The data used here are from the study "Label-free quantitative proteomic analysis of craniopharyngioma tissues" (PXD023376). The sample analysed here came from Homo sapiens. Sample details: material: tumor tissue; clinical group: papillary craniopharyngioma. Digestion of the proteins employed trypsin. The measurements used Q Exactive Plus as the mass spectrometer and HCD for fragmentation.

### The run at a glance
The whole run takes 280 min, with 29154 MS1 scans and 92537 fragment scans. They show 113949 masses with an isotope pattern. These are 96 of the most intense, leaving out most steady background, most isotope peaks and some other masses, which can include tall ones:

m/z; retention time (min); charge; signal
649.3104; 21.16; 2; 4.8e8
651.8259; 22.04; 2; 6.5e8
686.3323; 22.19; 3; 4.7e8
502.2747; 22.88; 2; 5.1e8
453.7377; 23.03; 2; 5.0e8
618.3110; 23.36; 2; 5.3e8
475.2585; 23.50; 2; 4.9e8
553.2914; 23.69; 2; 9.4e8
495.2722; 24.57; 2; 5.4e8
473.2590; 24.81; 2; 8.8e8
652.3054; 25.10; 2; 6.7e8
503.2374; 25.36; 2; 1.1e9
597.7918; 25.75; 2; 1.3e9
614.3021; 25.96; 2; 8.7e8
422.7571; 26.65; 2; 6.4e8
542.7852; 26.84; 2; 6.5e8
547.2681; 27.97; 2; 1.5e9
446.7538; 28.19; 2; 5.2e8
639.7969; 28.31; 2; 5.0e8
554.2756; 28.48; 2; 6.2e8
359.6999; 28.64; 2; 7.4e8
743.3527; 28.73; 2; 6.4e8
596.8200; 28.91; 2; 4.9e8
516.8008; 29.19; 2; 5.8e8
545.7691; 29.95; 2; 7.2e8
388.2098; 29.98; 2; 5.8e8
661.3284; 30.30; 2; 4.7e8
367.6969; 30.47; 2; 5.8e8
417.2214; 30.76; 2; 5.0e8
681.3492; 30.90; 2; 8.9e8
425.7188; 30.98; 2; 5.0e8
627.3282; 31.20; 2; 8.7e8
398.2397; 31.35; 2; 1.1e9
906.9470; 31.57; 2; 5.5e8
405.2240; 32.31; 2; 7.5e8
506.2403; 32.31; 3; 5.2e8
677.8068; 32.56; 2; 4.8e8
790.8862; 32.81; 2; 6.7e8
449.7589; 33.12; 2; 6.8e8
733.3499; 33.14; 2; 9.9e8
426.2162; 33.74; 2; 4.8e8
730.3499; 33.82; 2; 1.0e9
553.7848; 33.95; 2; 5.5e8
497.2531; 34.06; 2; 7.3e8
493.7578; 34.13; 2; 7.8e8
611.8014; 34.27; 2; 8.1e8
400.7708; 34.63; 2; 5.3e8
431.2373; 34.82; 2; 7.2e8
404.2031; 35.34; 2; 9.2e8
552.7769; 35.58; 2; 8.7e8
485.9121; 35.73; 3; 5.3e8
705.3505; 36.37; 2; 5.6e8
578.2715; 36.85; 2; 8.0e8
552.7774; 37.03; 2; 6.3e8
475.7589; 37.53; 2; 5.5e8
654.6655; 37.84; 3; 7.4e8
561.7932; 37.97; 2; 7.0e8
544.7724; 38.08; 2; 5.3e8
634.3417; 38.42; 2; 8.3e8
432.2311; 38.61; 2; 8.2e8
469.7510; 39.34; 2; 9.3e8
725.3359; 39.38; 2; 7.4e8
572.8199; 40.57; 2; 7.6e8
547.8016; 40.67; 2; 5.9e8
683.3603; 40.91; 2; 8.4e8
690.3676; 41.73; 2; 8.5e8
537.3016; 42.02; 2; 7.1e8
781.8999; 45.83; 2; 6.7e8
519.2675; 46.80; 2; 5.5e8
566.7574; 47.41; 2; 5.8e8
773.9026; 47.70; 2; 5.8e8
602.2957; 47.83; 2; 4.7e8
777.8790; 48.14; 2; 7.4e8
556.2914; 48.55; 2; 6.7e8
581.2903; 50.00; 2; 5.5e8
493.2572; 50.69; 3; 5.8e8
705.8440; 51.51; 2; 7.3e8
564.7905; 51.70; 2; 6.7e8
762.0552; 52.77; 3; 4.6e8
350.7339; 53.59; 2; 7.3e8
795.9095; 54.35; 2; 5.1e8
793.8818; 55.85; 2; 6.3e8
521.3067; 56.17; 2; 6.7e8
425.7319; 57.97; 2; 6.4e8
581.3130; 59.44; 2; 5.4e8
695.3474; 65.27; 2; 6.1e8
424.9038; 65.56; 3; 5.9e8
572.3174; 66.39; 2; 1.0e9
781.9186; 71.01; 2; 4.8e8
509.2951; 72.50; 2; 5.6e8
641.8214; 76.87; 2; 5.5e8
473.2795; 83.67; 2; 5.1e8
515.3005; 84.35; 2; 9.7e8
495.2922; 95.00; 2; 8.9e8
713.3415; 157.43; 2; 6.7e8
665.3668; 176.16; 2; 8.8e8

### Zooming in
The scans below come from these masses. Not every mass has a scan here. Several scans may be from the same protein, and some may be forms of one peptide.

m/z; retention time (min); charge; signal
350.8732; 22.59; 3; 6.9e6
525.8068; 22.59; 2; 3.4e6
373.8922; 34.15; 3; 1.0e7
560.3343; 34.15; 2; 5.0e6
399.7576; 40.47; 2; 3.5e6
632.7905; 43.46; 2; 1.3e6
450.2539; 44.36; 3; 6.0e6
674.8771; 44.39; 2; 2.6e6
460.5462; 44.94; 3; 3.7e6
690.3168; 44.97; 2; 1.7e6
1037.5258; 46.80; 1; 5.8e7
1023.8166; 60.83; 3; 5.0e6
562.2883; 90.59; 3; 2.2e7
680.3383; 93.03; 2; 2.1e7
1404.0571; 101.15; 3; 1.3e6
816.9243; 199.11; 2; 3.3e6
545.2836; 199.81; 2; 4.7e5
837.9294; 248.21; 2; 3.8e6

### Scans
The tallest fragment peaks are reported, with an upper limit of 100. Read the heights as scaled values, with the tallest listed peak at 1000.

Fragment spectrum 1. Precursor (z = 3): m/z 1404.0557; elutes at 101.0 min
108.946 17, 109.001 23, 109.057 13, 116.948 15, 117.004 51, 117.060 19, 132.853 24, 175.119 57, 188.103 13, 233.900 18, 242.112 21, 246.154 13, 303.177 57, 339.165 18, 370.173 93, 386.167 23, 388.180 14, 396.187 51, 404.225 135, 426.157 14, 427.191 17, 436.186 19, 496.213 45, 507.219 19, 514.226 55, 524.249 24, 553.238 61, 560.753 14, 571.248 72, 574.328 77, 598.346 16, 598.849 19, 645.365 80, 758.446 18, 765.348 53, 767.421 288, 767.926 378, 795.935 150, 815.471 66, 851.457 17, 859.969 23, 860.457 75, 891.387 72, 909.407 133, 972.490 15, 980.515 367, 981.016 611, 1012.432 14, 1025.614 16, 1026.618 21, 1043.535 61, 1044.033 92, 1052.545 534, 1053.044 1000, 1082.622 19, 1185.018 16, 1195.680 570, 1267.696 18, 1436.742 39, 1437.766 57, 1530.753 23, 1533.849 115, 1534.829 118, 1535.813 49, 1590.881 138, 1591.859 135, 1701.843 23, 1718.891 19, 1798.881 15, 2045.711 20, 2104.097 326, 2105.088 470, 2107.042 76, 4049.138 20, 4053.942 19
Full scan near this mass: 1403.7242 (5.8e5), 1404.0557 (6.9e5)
Plausible peptides:
* DGKSRGIGTVTFEQSIEAVQAISMFNGQLLFDRPMHVK at M+3 (45%)
* DGKSRGIGTVTFEQSIEAVQAISMFN[+0.9840]GQLLFDRPMHVK at M+2 (5%)
* something else (50%)
A deamidated peptide is hard to tell from a heavier isotope of the unmodified one.
Protein: Heterogeneous nuclear ribonucleoprotein M (HNRNPM, P52272), if the peptide is right
Fragment annotation (first sequence): 370.173 [b4-18] | 388.180 [b4] | 767.421 [y6] | 851.457 [y14^2] | 1043.535 [b20-18^2] | 1044.033 [b20-17^2] | 1052.545 [b20^2] | 1053.044 [b20^2+i] | 1718.891 [y30^2] | 1798.881 [b33^2] | 2104.097 [b20] | 2105.088 [b20+i]

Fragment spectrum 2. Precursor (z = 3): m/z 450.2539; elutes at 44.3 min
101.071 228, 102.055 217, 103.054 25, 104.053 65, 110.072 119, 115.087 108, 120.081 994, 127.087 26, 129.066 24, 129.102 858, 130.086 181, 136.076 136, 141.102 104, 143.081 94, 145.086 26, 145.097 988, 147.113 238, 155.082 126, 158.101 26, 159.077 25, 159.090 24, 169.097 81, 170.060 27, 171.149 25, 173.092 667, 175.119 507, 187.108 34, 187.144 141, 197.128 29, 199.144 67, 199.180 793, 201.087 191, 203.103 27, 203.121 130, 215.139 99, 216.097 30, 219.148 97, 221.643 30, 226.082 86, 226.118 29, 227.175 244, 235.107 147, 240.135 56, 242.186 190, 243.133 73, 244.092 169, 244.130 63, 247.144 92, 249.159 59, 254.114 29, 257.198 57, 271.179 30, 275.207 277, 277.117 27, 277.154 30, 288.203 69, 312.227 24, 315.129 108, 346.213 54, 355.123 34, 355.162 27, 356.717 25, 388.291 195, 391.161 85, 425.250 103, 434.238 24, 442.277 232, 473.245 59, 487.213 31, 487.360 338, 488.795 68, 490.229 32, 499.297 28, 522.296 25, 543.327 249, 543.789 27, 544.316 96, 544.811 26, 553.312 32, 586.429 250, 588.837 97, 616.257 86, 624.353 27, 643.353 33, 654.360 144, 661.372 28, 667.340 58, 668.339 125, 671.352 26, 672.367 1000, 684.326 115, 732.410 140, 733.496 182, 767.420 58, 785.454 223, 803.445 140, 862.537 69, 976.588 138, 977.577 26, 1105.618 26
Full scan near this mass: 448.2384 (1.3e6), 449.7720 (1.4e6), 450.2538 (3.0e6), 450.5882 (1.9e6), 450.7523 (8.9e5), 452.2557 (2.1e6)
Plausible peptides:
* TAAENEFVVLKK (95%)
Protein: Keratin, type II cytoskeletal 7 (KRT7, P08729) (or a close relative)
Fragment annotation: 102.055 [immonium E] | 120.081 [immonium F] | 129.102 [y1-18] | 130.086 [y1-17] | 145.097 [a2] | 147.113 [y1] | 155.082 [b2-18] | 173.092 [b2] | 226.118 [b3-18] | 244.130 [b3] | 257.198 [y2-18] | 275.207 [y2] | 312.227 [VVL internal] | 315.129 [AEN internal] | 346.213 [FVV internal] | 355.162 [b4-18] | 388.291 [y3] | 391.161 [NEF internal] | 487.213 [b5] | 487.360 [y4] | 488.795 [y8^2] | 490.229 [NEFV internal] | 544.316 [y9-18^2] | 553.312 [y9^2] | 586.429 [y5] | 588.837 [y10^2] | 616.257 [b6] | 624.353 [y11^2] | 733.496 [y6] | 862.537 [y7] | 976.588 [y8] | 1105.618 [y9]
Looks chimeric with: IIETPGIR, 2+, precursor 449.77. Ions: 175.119 [y1] | 227.175 [b2] | 288.203 [y2] | 442.277 [y4] | 543.327 [y5] | 672.367 [y6] | 785.454 [y7]

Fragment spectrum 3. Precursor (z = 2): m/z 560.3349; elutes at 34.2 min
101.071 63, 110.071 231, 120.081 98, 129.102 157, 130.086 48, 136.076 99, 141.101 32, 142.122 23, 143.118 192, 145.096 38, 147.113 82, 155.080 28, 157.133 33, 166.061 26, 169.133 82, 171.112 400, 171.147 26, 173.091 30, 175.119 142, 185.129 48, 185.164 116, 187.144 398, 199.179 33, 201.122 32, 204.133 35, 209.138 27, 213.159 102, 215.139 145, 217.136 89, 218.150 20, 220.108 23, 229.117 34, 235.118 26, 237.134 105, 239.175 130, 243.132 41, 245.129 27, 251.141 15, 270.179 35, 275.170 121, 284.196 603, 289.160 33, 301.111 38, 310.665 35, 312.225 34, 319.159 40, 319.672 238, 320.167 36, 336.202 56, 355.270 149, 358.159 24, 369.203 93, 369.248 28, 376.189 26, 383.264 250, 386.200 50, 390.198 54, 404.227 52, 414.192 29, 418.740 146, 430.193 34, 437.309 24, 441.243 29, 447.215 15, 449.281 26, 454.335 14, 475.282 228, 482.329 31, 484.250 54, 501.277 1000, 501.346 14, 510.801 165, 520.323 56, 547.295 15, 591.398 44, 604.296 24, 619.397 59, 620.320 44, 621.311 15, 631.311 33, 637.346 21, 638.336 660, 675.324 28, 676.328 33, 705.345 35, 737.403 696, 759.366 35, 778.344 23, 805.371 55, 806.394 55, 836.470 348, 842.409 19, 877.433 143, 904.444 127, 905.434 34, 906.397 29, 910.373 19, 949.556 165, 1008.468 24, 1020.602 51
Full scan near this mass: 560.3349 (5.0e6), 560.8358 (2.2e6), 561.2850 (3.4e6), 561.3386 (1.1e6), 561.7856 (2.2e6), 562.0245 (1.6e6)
Plausible peptides:
* VALVVHPGTAR (99%)
Protein: Syntaxin-4 (STX4, Q12846)
Fragment annotation: 110.071 [immonium H] | 143.118 [a2] | 145.096 [TA-28 internal] | 155.080 [PG internal] | 157.133 [AL-28 internal] | 171.112 [b2] | 173.091 [TA internal] | 175.119 [y1] | 185.129 [AL internal] | 185.164 [LV-28 internal] | 209.138 [VH-28 internal] | 213.159 [LV internal] | 235.118 [HP internal] | 237.134 [VH internal] | 251.141 [y5^2] | 284.196 [b3] | 310.665 [y6-18^2] | 312.225 [LVV internal] | 319.672 [y6^2] | 336.202 [VVH internal] | 355.270 [a4] | 369.203 [y7^2] | 383.264 [b4] | 404.227 [y4] | 418.740 [y8^2] | 454.335 [a5] | 475.282 [y9^2] | 482.329 [b5] | 484.250 [y5-17] | 501.277 [y5] | 510.801 [y10^2] | 591.398 [a6] | 619.397 [b6] | 620.320 [y6-18] | 621.311 [y6-17] | 638.336 [y6] | 737.403 [y7] | 836.470 [y8] | 949.556 [y9] | 1020.602 [y10]

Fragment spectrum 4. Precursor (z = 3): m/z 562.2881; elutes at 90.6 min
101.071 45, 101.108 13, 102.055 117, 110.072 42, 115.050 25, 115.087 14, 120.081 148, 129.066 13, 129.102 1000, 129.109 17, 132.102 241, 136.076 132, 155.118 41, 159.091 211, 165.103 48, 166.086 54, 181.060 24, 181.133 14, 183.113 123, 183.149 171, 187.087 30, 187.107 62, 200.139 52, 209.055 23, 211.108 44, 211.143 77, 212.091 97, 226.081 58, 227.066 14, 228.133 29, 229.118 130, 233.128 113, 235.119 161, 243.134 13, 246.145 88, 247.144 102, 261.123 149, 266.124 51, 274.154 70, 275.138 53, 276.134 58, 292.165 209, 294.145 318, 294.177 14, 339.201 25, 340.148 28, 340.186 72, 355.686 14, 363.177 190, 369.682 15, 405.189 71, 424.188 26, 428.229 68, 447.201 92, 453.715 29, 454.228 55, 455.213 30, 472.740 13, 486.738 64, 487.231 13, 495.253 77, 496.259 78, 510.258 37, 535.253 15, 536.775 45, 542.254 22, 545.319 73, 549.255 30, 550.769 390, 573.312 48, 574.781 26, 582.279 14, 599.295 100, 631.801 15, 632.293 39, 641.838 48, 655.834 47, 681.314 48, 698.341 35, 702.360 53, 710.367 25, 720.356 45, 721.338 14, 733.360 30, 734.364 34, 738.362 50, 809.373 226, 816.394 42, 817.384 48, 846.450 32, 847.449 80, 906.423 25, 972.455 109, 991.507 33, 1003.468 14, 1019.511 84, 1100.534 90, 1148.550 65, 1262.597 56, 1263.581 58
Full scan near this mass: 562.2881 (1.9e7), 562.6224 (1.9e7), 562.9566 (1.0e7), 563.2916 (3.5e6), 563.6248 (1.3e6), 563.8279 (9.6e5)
Plausible peptides:
* KYPYWPHQPIENL (99%)
Protein: ATP synthase peripheral stalk subunit d, mitochondrial (ATP5PD, O75947)
Fragment annotation: 101.071 [immonium Q] | 101.108 [a1] | 102.055 [immonium E] | 110.072 [immonium H] | 132.102 [y1] | 136.076 [immonium Y] | 159.091 [immonium W] | 228.133 [y2-18] | 229.118 [y2-17] | 246.145 [y2] | 274.154 [b2-18] | 275.138 [b2-17] | 292.165 [b2] | 339.201 [QPI internal] | 340.186 [PIE internal] | 363.177 [PHQ internal] | 369.682 [b5^2] | 424.188 [YPY internal] | 447.201 [PYW internal] | 454.228 [PIEN internal] | 486.738 [b7^2] | 535.253 [b4-17] | 542.254 [b8-17^2] | 549.255 [WPHQ internal] | 550.769 [b8^2] | 573.312 [PHQPI internal] | 599.295 [b9^2] | 655.834 [b10^2] | 681.314 [PYWPH internal] | 702.360 [PHQPIE internal] | 710.367 [a5] | 720.356 [b11^2] | 721.338 [b5-17] | 738.362 [b5] | 809.373 [PYWPHQ internal] | 1100.534 [b8]

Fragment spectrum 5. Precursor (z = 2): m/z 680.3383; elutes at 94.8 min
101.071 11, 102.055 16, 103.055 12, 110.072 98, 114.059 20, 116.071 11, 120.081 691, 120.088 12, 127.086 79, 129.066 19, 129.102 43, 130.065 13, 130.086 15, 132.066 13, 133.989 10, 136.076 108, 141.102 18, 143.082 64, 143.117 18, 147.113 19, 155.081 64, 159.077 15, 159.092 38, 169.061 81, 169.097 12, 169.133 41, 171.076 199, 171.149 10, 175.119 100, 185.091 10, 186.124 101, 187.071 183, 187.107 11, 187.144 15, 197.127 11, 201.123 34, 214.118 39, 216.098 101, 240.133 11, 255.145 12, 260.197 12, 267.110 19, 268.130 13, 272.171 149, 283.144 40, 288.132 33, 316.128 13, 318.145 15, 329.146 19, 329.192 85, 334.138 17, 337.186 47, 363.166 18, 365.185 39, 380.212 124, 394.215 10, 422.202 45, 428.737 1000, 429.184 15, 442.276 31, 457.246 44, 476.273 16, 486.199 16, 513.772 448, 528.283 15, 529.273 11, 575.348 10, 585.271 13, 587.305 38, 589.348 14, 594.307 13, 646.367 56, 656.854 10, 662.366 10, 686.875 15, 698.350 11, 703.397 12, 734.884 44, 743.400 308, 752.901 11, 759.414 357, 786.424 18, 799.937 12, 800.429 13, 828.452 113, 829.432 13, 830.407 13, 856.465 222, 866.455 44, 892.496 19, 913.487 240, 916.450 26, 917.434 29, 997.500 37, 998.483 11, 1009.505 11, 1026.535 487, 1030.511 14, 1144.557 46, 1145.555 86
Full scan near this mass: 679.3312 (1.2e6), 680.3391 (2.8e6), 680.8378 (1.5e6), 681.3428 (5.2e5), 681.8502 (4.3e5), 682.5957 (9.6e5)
Plausible peptides:
* TNFMYQVDTLK (90%)
Protein: Leucine-rich repeat flightless-interacting protein 1 (LRRFIP1, Q32MZ4)
Fragment annotation: 101.071 [immonium Q] | 120.081 [immonium F] | 129.102 [y1-18] | 130.086 [y1-17] | 136.076 [immonium Y] | 147.113 [y1] | 216.098 [b2] | 260.197 [y2] | 363.166 [b3] | 476.273 [y4] | 703.397 [y6] | 866.455 [y7] | 997.500 [y8] | 1144.557 [y9]

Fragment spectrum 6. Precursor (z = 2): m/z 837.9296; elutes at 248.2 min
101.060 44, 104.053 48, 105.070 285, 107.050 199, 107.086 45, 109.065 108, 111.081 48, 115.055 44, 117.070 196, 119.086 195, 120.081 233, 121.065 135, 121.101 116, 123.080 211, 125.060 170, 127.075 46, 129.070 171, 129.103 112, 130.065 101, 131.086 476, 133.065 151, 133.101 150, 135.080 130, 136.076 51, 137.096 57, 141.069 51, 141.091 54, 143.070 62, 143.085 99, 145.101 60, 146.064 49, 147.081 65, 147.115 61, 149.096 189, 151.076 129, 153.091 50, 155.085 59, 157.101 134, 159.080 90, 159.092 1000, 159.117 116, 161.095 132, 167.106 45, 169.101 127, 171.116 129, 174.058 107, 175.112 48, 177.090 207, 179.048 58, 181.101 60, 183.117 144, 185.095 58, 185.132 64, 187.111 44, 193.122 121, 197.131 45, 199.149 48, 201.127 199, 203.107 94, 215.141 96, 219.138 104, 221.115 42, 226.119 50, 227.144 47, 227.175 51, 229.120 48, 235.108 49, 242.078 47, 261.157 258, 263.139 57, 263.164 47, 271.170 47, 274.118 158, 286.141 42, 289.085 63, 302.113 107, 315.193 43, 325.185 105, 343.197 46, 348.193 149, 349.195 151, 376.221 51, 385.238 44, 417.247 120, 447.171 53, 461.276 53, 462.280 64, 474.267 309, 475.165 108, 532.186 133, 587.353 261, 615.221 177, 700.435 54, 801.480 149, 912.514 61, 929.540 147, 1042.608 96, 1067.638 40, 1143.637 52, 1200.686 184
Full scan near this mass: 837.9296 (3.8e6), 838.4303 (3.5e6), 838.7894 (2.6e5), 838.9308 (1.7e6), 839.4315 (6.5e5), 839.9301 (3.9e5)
Plausible peptides:
* [+42.0106]-MDWGTLQTILGGVNK (99%)
Protein: Gap junction beta-2 protein (GJB2, P29033)
Fragment annotation: 104.053 [immonium M] | 129.103 [y1-18] | 146.064 [a1] | 147.115 [y1] | 159.092 [immonium W] | 174.058 [b1] | 261.157 [y2] | 289.085 [b2] | 343.197 [y3-17] | 417.247 [y4] | 447.171 [a3] | 474.267 [y5] | 475.165 [b3] | 532.186 [b4] | 587.353 [y6] | 615.221 [b5-18] | 700.435 [y7] | 801.480 [y8] | 912.514 [y9-17] | 929.540 [y9] | 1200.686 [y12]

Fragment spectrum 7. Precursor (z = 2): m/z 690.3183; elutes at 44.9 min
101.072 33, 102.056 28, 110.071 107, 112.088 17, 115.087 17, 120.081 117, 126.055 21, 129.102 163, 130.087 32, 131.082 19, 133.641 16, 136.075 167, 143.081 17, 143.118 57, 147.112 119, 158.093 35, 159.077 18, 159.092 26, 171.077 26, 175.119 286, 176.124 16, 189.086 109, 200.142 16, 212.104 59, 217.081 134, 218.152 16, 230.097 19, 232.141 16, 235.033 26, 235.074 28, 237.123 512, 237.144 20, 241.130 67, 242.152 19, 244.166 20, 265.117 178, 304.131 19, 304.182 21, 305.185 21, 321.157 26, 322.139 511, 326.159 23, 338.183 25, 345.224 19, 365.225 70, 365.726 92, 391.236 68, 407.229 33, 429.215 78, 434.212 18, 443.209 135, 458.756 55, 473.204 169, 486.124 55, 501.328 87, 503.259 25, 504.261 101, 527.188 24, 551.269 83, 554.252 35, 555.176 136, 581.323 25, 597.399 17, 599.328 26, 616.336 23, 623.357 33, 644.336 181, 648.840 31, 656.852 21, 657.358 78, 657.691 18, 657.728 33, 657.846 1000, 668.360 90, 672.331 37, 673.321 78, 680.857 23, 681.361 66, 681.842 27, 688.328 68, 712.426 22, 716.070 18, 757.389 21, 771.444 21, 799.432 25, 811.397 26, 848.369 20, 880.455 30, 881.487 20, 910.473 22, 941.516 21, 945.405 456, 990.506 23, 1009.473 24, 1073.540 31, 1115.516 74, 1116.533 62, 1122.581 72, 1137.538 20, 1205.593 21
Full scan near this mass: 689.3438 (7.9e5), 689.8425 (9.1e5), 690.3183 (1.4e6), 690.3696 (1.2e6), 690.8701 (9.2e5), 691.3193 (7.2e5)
Plausible peptides:
* TYGLPC[+57.0215]HC[+57.0215]PFK (99%)
Protein: Ganglioside GM2 activator (GM2A, P17900)
Fragment annotation: 110.071 [immonium H] | 120.081 [immonium F] | 129.102 [y1-18] | 130.087 [y1-17] | 136.075 [immonium Y] | 147.112 [y1] | 237.123 [a2] | 265.117 [b2] | 304.131 [b3-18] | 322.139 [b3] | 391.236 [y3] | 473.204 [y7^2] | 551.269 [y4] | 555.176 [PC[+57.0215]HC[+57.0215] internal] | 688.328 [y5] | 848.369 [y6] | 945.405 [y7] | 1115.516 [y9]

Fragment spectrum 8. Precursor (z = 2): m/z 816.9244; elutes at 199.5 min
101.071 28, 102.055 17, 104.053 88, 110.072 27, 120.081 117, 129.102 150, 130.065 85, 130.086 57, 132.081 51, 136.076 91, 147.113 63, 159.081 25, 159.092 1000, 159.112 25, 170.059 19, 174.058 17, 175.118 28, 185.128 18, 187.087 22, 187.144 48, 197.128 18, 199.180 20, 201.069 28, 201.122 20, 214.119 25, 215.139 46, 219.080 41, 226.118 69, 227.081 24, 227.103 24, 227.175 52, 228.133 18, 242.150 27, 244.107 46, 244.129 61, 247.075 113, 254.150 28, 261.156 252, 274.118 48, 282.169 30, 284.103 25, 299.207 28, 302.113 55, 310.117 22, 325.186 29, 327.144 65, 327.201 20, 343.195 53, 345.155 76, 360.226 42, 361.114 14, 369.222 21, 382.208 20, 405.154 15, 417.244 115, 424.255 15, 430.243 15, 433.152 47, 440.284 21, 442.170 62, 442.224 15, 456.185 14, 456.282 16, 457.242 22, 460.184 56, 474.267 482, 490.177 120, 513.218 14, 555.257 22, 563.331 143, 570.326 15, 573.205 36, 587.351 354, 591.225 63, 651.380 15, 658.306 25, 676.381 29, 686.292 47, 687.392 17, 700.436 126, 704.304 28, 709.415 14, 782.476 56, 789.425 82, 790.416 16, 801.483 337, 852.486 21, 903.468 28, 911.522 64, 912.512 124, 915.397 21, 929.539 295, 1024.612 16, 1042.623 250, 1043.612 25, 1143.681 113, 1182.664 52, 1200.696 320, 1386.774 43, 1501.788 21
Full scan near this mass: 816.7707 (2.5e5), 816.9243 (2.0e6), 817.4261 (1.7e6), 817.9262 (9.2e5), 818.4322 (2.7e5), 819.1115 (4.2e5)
Relative to scan 6, this peptide measures about 42.01 Da lighter. Recurring here: scan 6's y2, y4, y5, y6, y7, y8, y9 and y12. Moved by the same mass: scan 6's b2 to 247.075, b3 to 433.152, b4 to 490.177.
Plausible peptides:
* MDWGTLQTILGGVNK (99%)
Protein: Gap junction beta-2 protein (GJB2, P29033)
Fragment annotation: 101.071 [immonium Q] | 104.053 [immonium M] | 129.102 [y1-18] | 130.086 [y1-17] | 147.113 [y1] | 159.092 [immonium W] | 187.144 [TL-28 internal] | 197.128 [TL-18 internal] | 199.180 [IL-28 internal] | 214.119 [VN internal] | 215.139 [TL internal] | 219.080 [a2] | 227.175 [IL internal] | 228.133 [LGG internal] | 242.150 [LQ internal] | 244.107 [WG internal] | 244.129 [y2-17] | 247.075 [b2] | 261.156 [y2] | 274.118 [DW-28 internal] | 302.113 [DW internal] | 327.144 [WGT-18 internal] | 327.201 [LGGV internal] | 343.195 [y3-17] | 345.155 [WGT internal] | 360.226 [y3] | 405.154 [a3] | 417.244 [y4] | 433.152 [b3] | 456.282 [LQTI internal] | 457.242 [y5-17] | 460.184 [DWGT internal] | 474.267 [y5] | 490.177 [b4] | 563.331 [y11-18^2] | 570.326 [y6-17] | 573.205 [b5-18] | 587.351 [y6] | 591.225 [b5] | 686.292 [b6-18] | 700.436 [y7] | 704.304 [b6] | 801.483 [y8] | 911.522 [y9-18] | 912.512 [y9-17] | 915.397 [b8-18] | 929.539 [y9] | 1024.612 [y10-18] | 1042.623 [y10] | 1143.681 [y11] | 1200.696 [y12] | 1386.774 [y13] | 1501.788 [y14]

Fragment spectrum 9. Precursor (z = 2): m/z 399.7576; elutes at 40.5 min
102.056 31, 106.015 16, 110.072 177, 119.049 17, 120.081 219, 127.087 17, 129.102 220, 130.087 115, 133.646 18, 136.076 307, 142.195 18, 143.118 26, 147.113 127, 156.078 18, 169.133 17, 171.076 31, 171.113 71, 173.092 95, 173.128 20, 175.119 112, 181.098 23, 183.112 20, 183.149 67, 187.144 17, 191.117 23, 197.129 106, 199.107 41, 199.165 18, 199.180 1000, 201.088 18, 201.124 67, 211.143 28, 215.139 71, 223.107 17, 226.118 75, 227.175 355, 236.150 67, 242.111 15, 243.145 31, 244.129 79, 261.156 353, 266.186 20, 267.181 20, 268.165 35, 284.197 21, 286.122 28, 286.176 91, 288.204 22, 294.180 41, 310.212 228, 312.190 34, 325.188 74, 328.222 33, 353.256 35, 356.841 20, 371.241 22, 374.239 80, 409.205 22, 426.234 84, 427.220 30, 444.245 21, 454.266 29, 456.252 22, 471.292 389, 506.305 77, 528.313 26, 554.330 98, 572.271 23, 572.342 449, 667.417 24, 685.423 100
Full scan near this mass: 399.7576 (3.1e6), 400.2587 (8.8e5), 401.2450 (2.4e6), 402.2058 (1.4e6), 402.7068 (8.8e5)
Plausible peptides:
* IITPLNK (99%)
Protein: Nuclear pore complex protein Nup155 (NUP155, O75694)
Fragment annotation: 129.102 [y1-18] | 130.087 [y1-17] | 147.113 [y1] | 171.113 [TP-28 internal] | 181.098 [TP-18 internal] | 183.149 [PL-28 internal] | 187.144 [IT-28 internal] | 197.129 [IT-18 internal] | 199.107 [TP internal] | 199.180 [a2] | 211.143 [PL internal] | 215.139 [IT internal] | 227.175 [b2] | 236.150 [y4^2] | 243.145 [y2-18] | 244.129 [y2-17] | 261.156 [y2] | 294.180 [ITP-18 internal] | 310.212 [b3-18] | 312.190 [ITP internal] | 325.188 [PLN internal] | 328.222 [b3] | 374.239 [y3] | 426.234 [TPLN internal] | 454.266 [y4-17] | 471.292 [y4] | 554.330 [y5-18] | 572.342 [y5] | 667.417 [y6-18] | 685.423 [y6]

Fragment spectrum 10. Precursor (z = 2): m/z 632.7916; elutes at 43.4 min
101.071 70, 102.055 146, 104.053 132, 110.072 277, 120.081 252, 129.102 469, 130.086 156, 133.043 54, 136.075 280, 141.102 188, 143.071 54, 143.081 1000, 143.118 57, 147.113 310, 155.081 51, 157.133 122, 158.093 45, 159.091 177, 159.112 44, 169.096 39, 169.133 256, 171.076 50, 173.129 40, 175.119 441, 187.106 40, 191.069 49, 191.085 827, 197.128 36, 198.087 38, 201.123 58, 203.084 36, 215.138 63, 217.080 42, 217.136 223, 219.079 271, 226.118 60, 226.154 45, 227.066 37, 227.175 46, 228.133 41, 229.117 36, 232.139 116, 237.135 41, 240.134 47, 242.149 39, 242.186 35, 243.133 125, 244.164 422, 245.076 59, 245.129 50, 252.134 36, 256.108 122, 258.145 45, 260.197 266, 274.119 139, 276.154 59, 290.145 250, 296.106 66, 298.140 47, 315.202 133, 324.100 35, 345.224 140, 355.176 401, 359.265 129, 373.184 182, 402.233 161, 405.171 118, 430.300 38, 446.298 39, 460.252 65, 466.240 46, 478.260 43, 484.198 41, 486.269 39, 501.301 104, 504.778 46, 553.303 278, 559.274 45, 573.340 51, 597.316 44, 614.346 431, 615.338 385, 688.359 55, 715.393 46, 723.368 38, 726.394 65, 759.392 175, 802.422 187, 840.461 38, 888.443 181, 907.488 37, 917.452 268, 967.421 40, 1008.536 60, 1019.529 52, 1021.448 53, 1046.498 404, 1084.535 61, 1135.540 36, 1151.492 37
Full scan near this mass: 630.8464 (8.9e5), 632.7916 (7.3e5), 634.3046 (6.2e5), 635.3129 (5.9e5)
Plausible peptides:
* SMEDSVDVSAPK (99%)
Protein: Protein AHNAK2 (AHNAK2, Q8IVF2)
Fragment annotation: 102.055 [immonium E] | 104.053 [immonium M] | 129.102 [y1-18] | 130.086 [y1-17] | 147.113 [y1] | 191.085 [a2] | 219.079 [b2] | 226.154 [y2-18] | 240.134 [VSA-18 internal] | 244.164 [y2] | 258.145 [VSA internal] | 315.202 [y3] | 402.233 [y4] | 501.301 [y5] | 715.393 [y7] | 802.422 [y8] | 917.452 [y9] | 1046.498 [y10]

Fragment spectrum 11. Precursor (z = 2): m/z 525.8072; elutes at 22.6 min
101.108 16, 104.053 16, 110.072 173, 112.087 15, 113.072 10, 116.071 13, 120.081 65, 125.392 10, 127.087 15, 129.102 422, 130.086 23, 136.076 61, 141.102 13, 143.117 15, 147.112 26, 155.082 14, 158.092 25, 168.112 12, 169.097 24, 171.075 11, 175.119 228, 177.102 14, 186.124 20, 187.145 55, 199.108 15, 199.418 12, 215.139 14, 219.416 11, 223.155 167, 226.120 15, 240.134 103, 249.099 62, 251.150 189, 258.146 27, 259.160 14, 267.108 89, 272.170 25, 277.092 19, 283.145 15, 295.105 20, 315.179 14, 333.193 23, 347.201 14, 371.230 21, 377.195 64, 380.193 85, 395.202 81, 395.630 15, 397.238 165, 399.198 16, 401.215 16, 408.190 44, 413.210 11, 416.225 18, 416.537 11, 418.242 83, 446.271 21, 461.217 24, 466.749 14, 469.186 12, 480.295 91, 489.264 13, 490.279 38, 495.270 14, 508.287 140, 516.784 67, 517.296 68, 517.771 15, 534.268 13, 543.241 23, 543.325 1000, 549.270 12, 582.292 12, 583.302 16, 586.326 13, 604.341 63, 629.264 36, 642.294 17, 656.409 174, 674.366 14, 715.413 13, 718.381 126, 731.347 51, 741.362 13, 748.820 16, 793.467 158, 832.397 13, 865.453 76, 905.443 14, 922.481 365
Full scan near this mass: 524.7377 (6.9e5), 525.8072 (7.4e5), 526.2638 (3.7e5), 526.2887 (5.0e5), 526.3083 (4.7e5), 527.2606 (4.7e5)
Plausible peptides:
* KEHIPGTLR (99%)
Protein: Pyruvate dehydrogenase protein X component, mitochondrial (PDHX, O00330)
Fragment annotation: 101.108 [a1] | 110.072 [immonium H] | 112.087 [immonium R-17] | 127.087 [PG-28 internal] | 155.082 [PG internal] | 158.092 [y1-17] | 175.119 [y1] | 187.145 [TL-28 internal] | 215.139 [TL internal] | 223.155 [HI-28 internal] | 240.134 [b2-18] | 249.099 [EH-18 internal] | 251.150 [HI internal] | 258.146 [b2] | 267.108 [EH internal] | 377.195 [b3-18] | 380.193 [EHI internal] | 395.202 [b3] | 397.238 [y7^2] | 446.271 [y4] | 480.295 [a4] | 490.279 [b4-18] | 508.287 [b4] | 517.296 [precursor-17^2] | 543.325 [y5] | 656.409 [y6] | 793.467 [y7]
Looks chimeric with: KGFNSVATAR, 2+, precursor 525.79. Ions: 186.124 [b2] | 333.193 [b3] | 418.242 [y4] | 534.268 [b5] | 604.341 [y6] | 718.381 [y7] | 865.453 [y8]

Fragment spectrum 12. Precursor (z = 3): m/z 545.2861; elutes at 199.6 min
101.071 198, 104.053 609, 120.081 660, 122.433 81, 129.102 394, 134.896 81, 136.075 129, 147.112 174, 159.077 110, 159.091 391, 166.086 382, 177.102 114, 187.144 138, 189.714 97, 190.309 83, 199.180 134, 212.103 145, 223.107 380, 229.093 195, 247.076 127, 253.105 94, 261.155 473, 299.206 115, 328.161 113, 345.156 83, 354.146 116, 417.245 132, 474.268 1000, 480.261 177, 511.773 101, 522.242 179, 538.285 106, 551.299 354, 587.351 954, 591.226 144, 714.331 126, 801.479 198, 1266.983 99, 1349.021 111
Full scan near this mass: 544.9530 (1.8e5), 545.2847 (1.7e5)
Plausible peptides:
* MDWGTLQTILGGVNK at M+1 (99%)
Protein: Gap junction beta-2 protein (GJB2, P29033)
Fragment annotation: 101.071 [immonium Q] | 104.053 [immonium M] | 129.102 [y1-18] | 147.112 [y1] | 159.077 [GT internal] | 159.091 [immonium W] | 247.076 [b2] | 261.155 [y2] | 328.161 [GGVN internal] | 345.156 [WGT internal] | 417.245 [y4] | 474.268 [y5] | 587.351 [y6] | 591.226 [b5] | 801.479 [y8]

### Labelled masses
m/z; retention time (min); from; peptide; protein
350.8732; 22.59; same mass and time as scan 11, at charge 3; KEHIPGTLR; PDHX
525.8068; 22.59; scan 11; KEHIPGTLR; PDHX
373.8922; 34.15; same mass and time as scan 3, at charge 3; VALVVHPGTAR; STX4
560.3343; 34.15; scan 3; VALVVHPGTAR; STX4
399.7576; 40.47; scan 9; IITPLNK; NUP155
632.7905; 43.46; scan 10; SMEDSVDVSAPK; AHNAK2
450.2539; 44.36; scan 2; TAAENEFVVLKK; KRT7 (or a close relative)
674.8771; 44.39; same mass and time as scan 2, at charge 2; TAAENEFVVLKK; KRT7 (or a close relative)
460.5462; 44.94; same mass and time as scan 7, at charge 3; TYGLPC[+57.0215]HC[+57.0215]PFK; GM2A
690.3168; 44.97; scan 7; TYGLPC[+57.0215]HC[+57.0215]PFK; GM2A
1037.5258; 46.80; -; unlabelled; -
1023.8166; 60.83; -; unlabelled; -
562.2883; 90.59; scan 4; KYPYWPHQPIENL; ATP5PD
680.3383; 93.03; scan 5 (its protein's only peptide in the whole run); TNFMYQVDTLK; LRRFIP1 (rests on one peptide)
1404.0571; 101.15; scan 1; DGKSRGIGTVTFEQSIEAVQAISMFNGQLLFDRPMHVK at M+3 (only a guess); HNRNPM, if the peptide is right
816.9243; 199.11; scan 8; MDWGTLQTILGGVNK; GJB2
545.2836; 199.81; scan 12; MDWGTLQTILGGVNK at M+1; GJB2
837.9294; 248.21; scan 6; [+42.0106]-MDWGTLQTILGGVNK; GJB2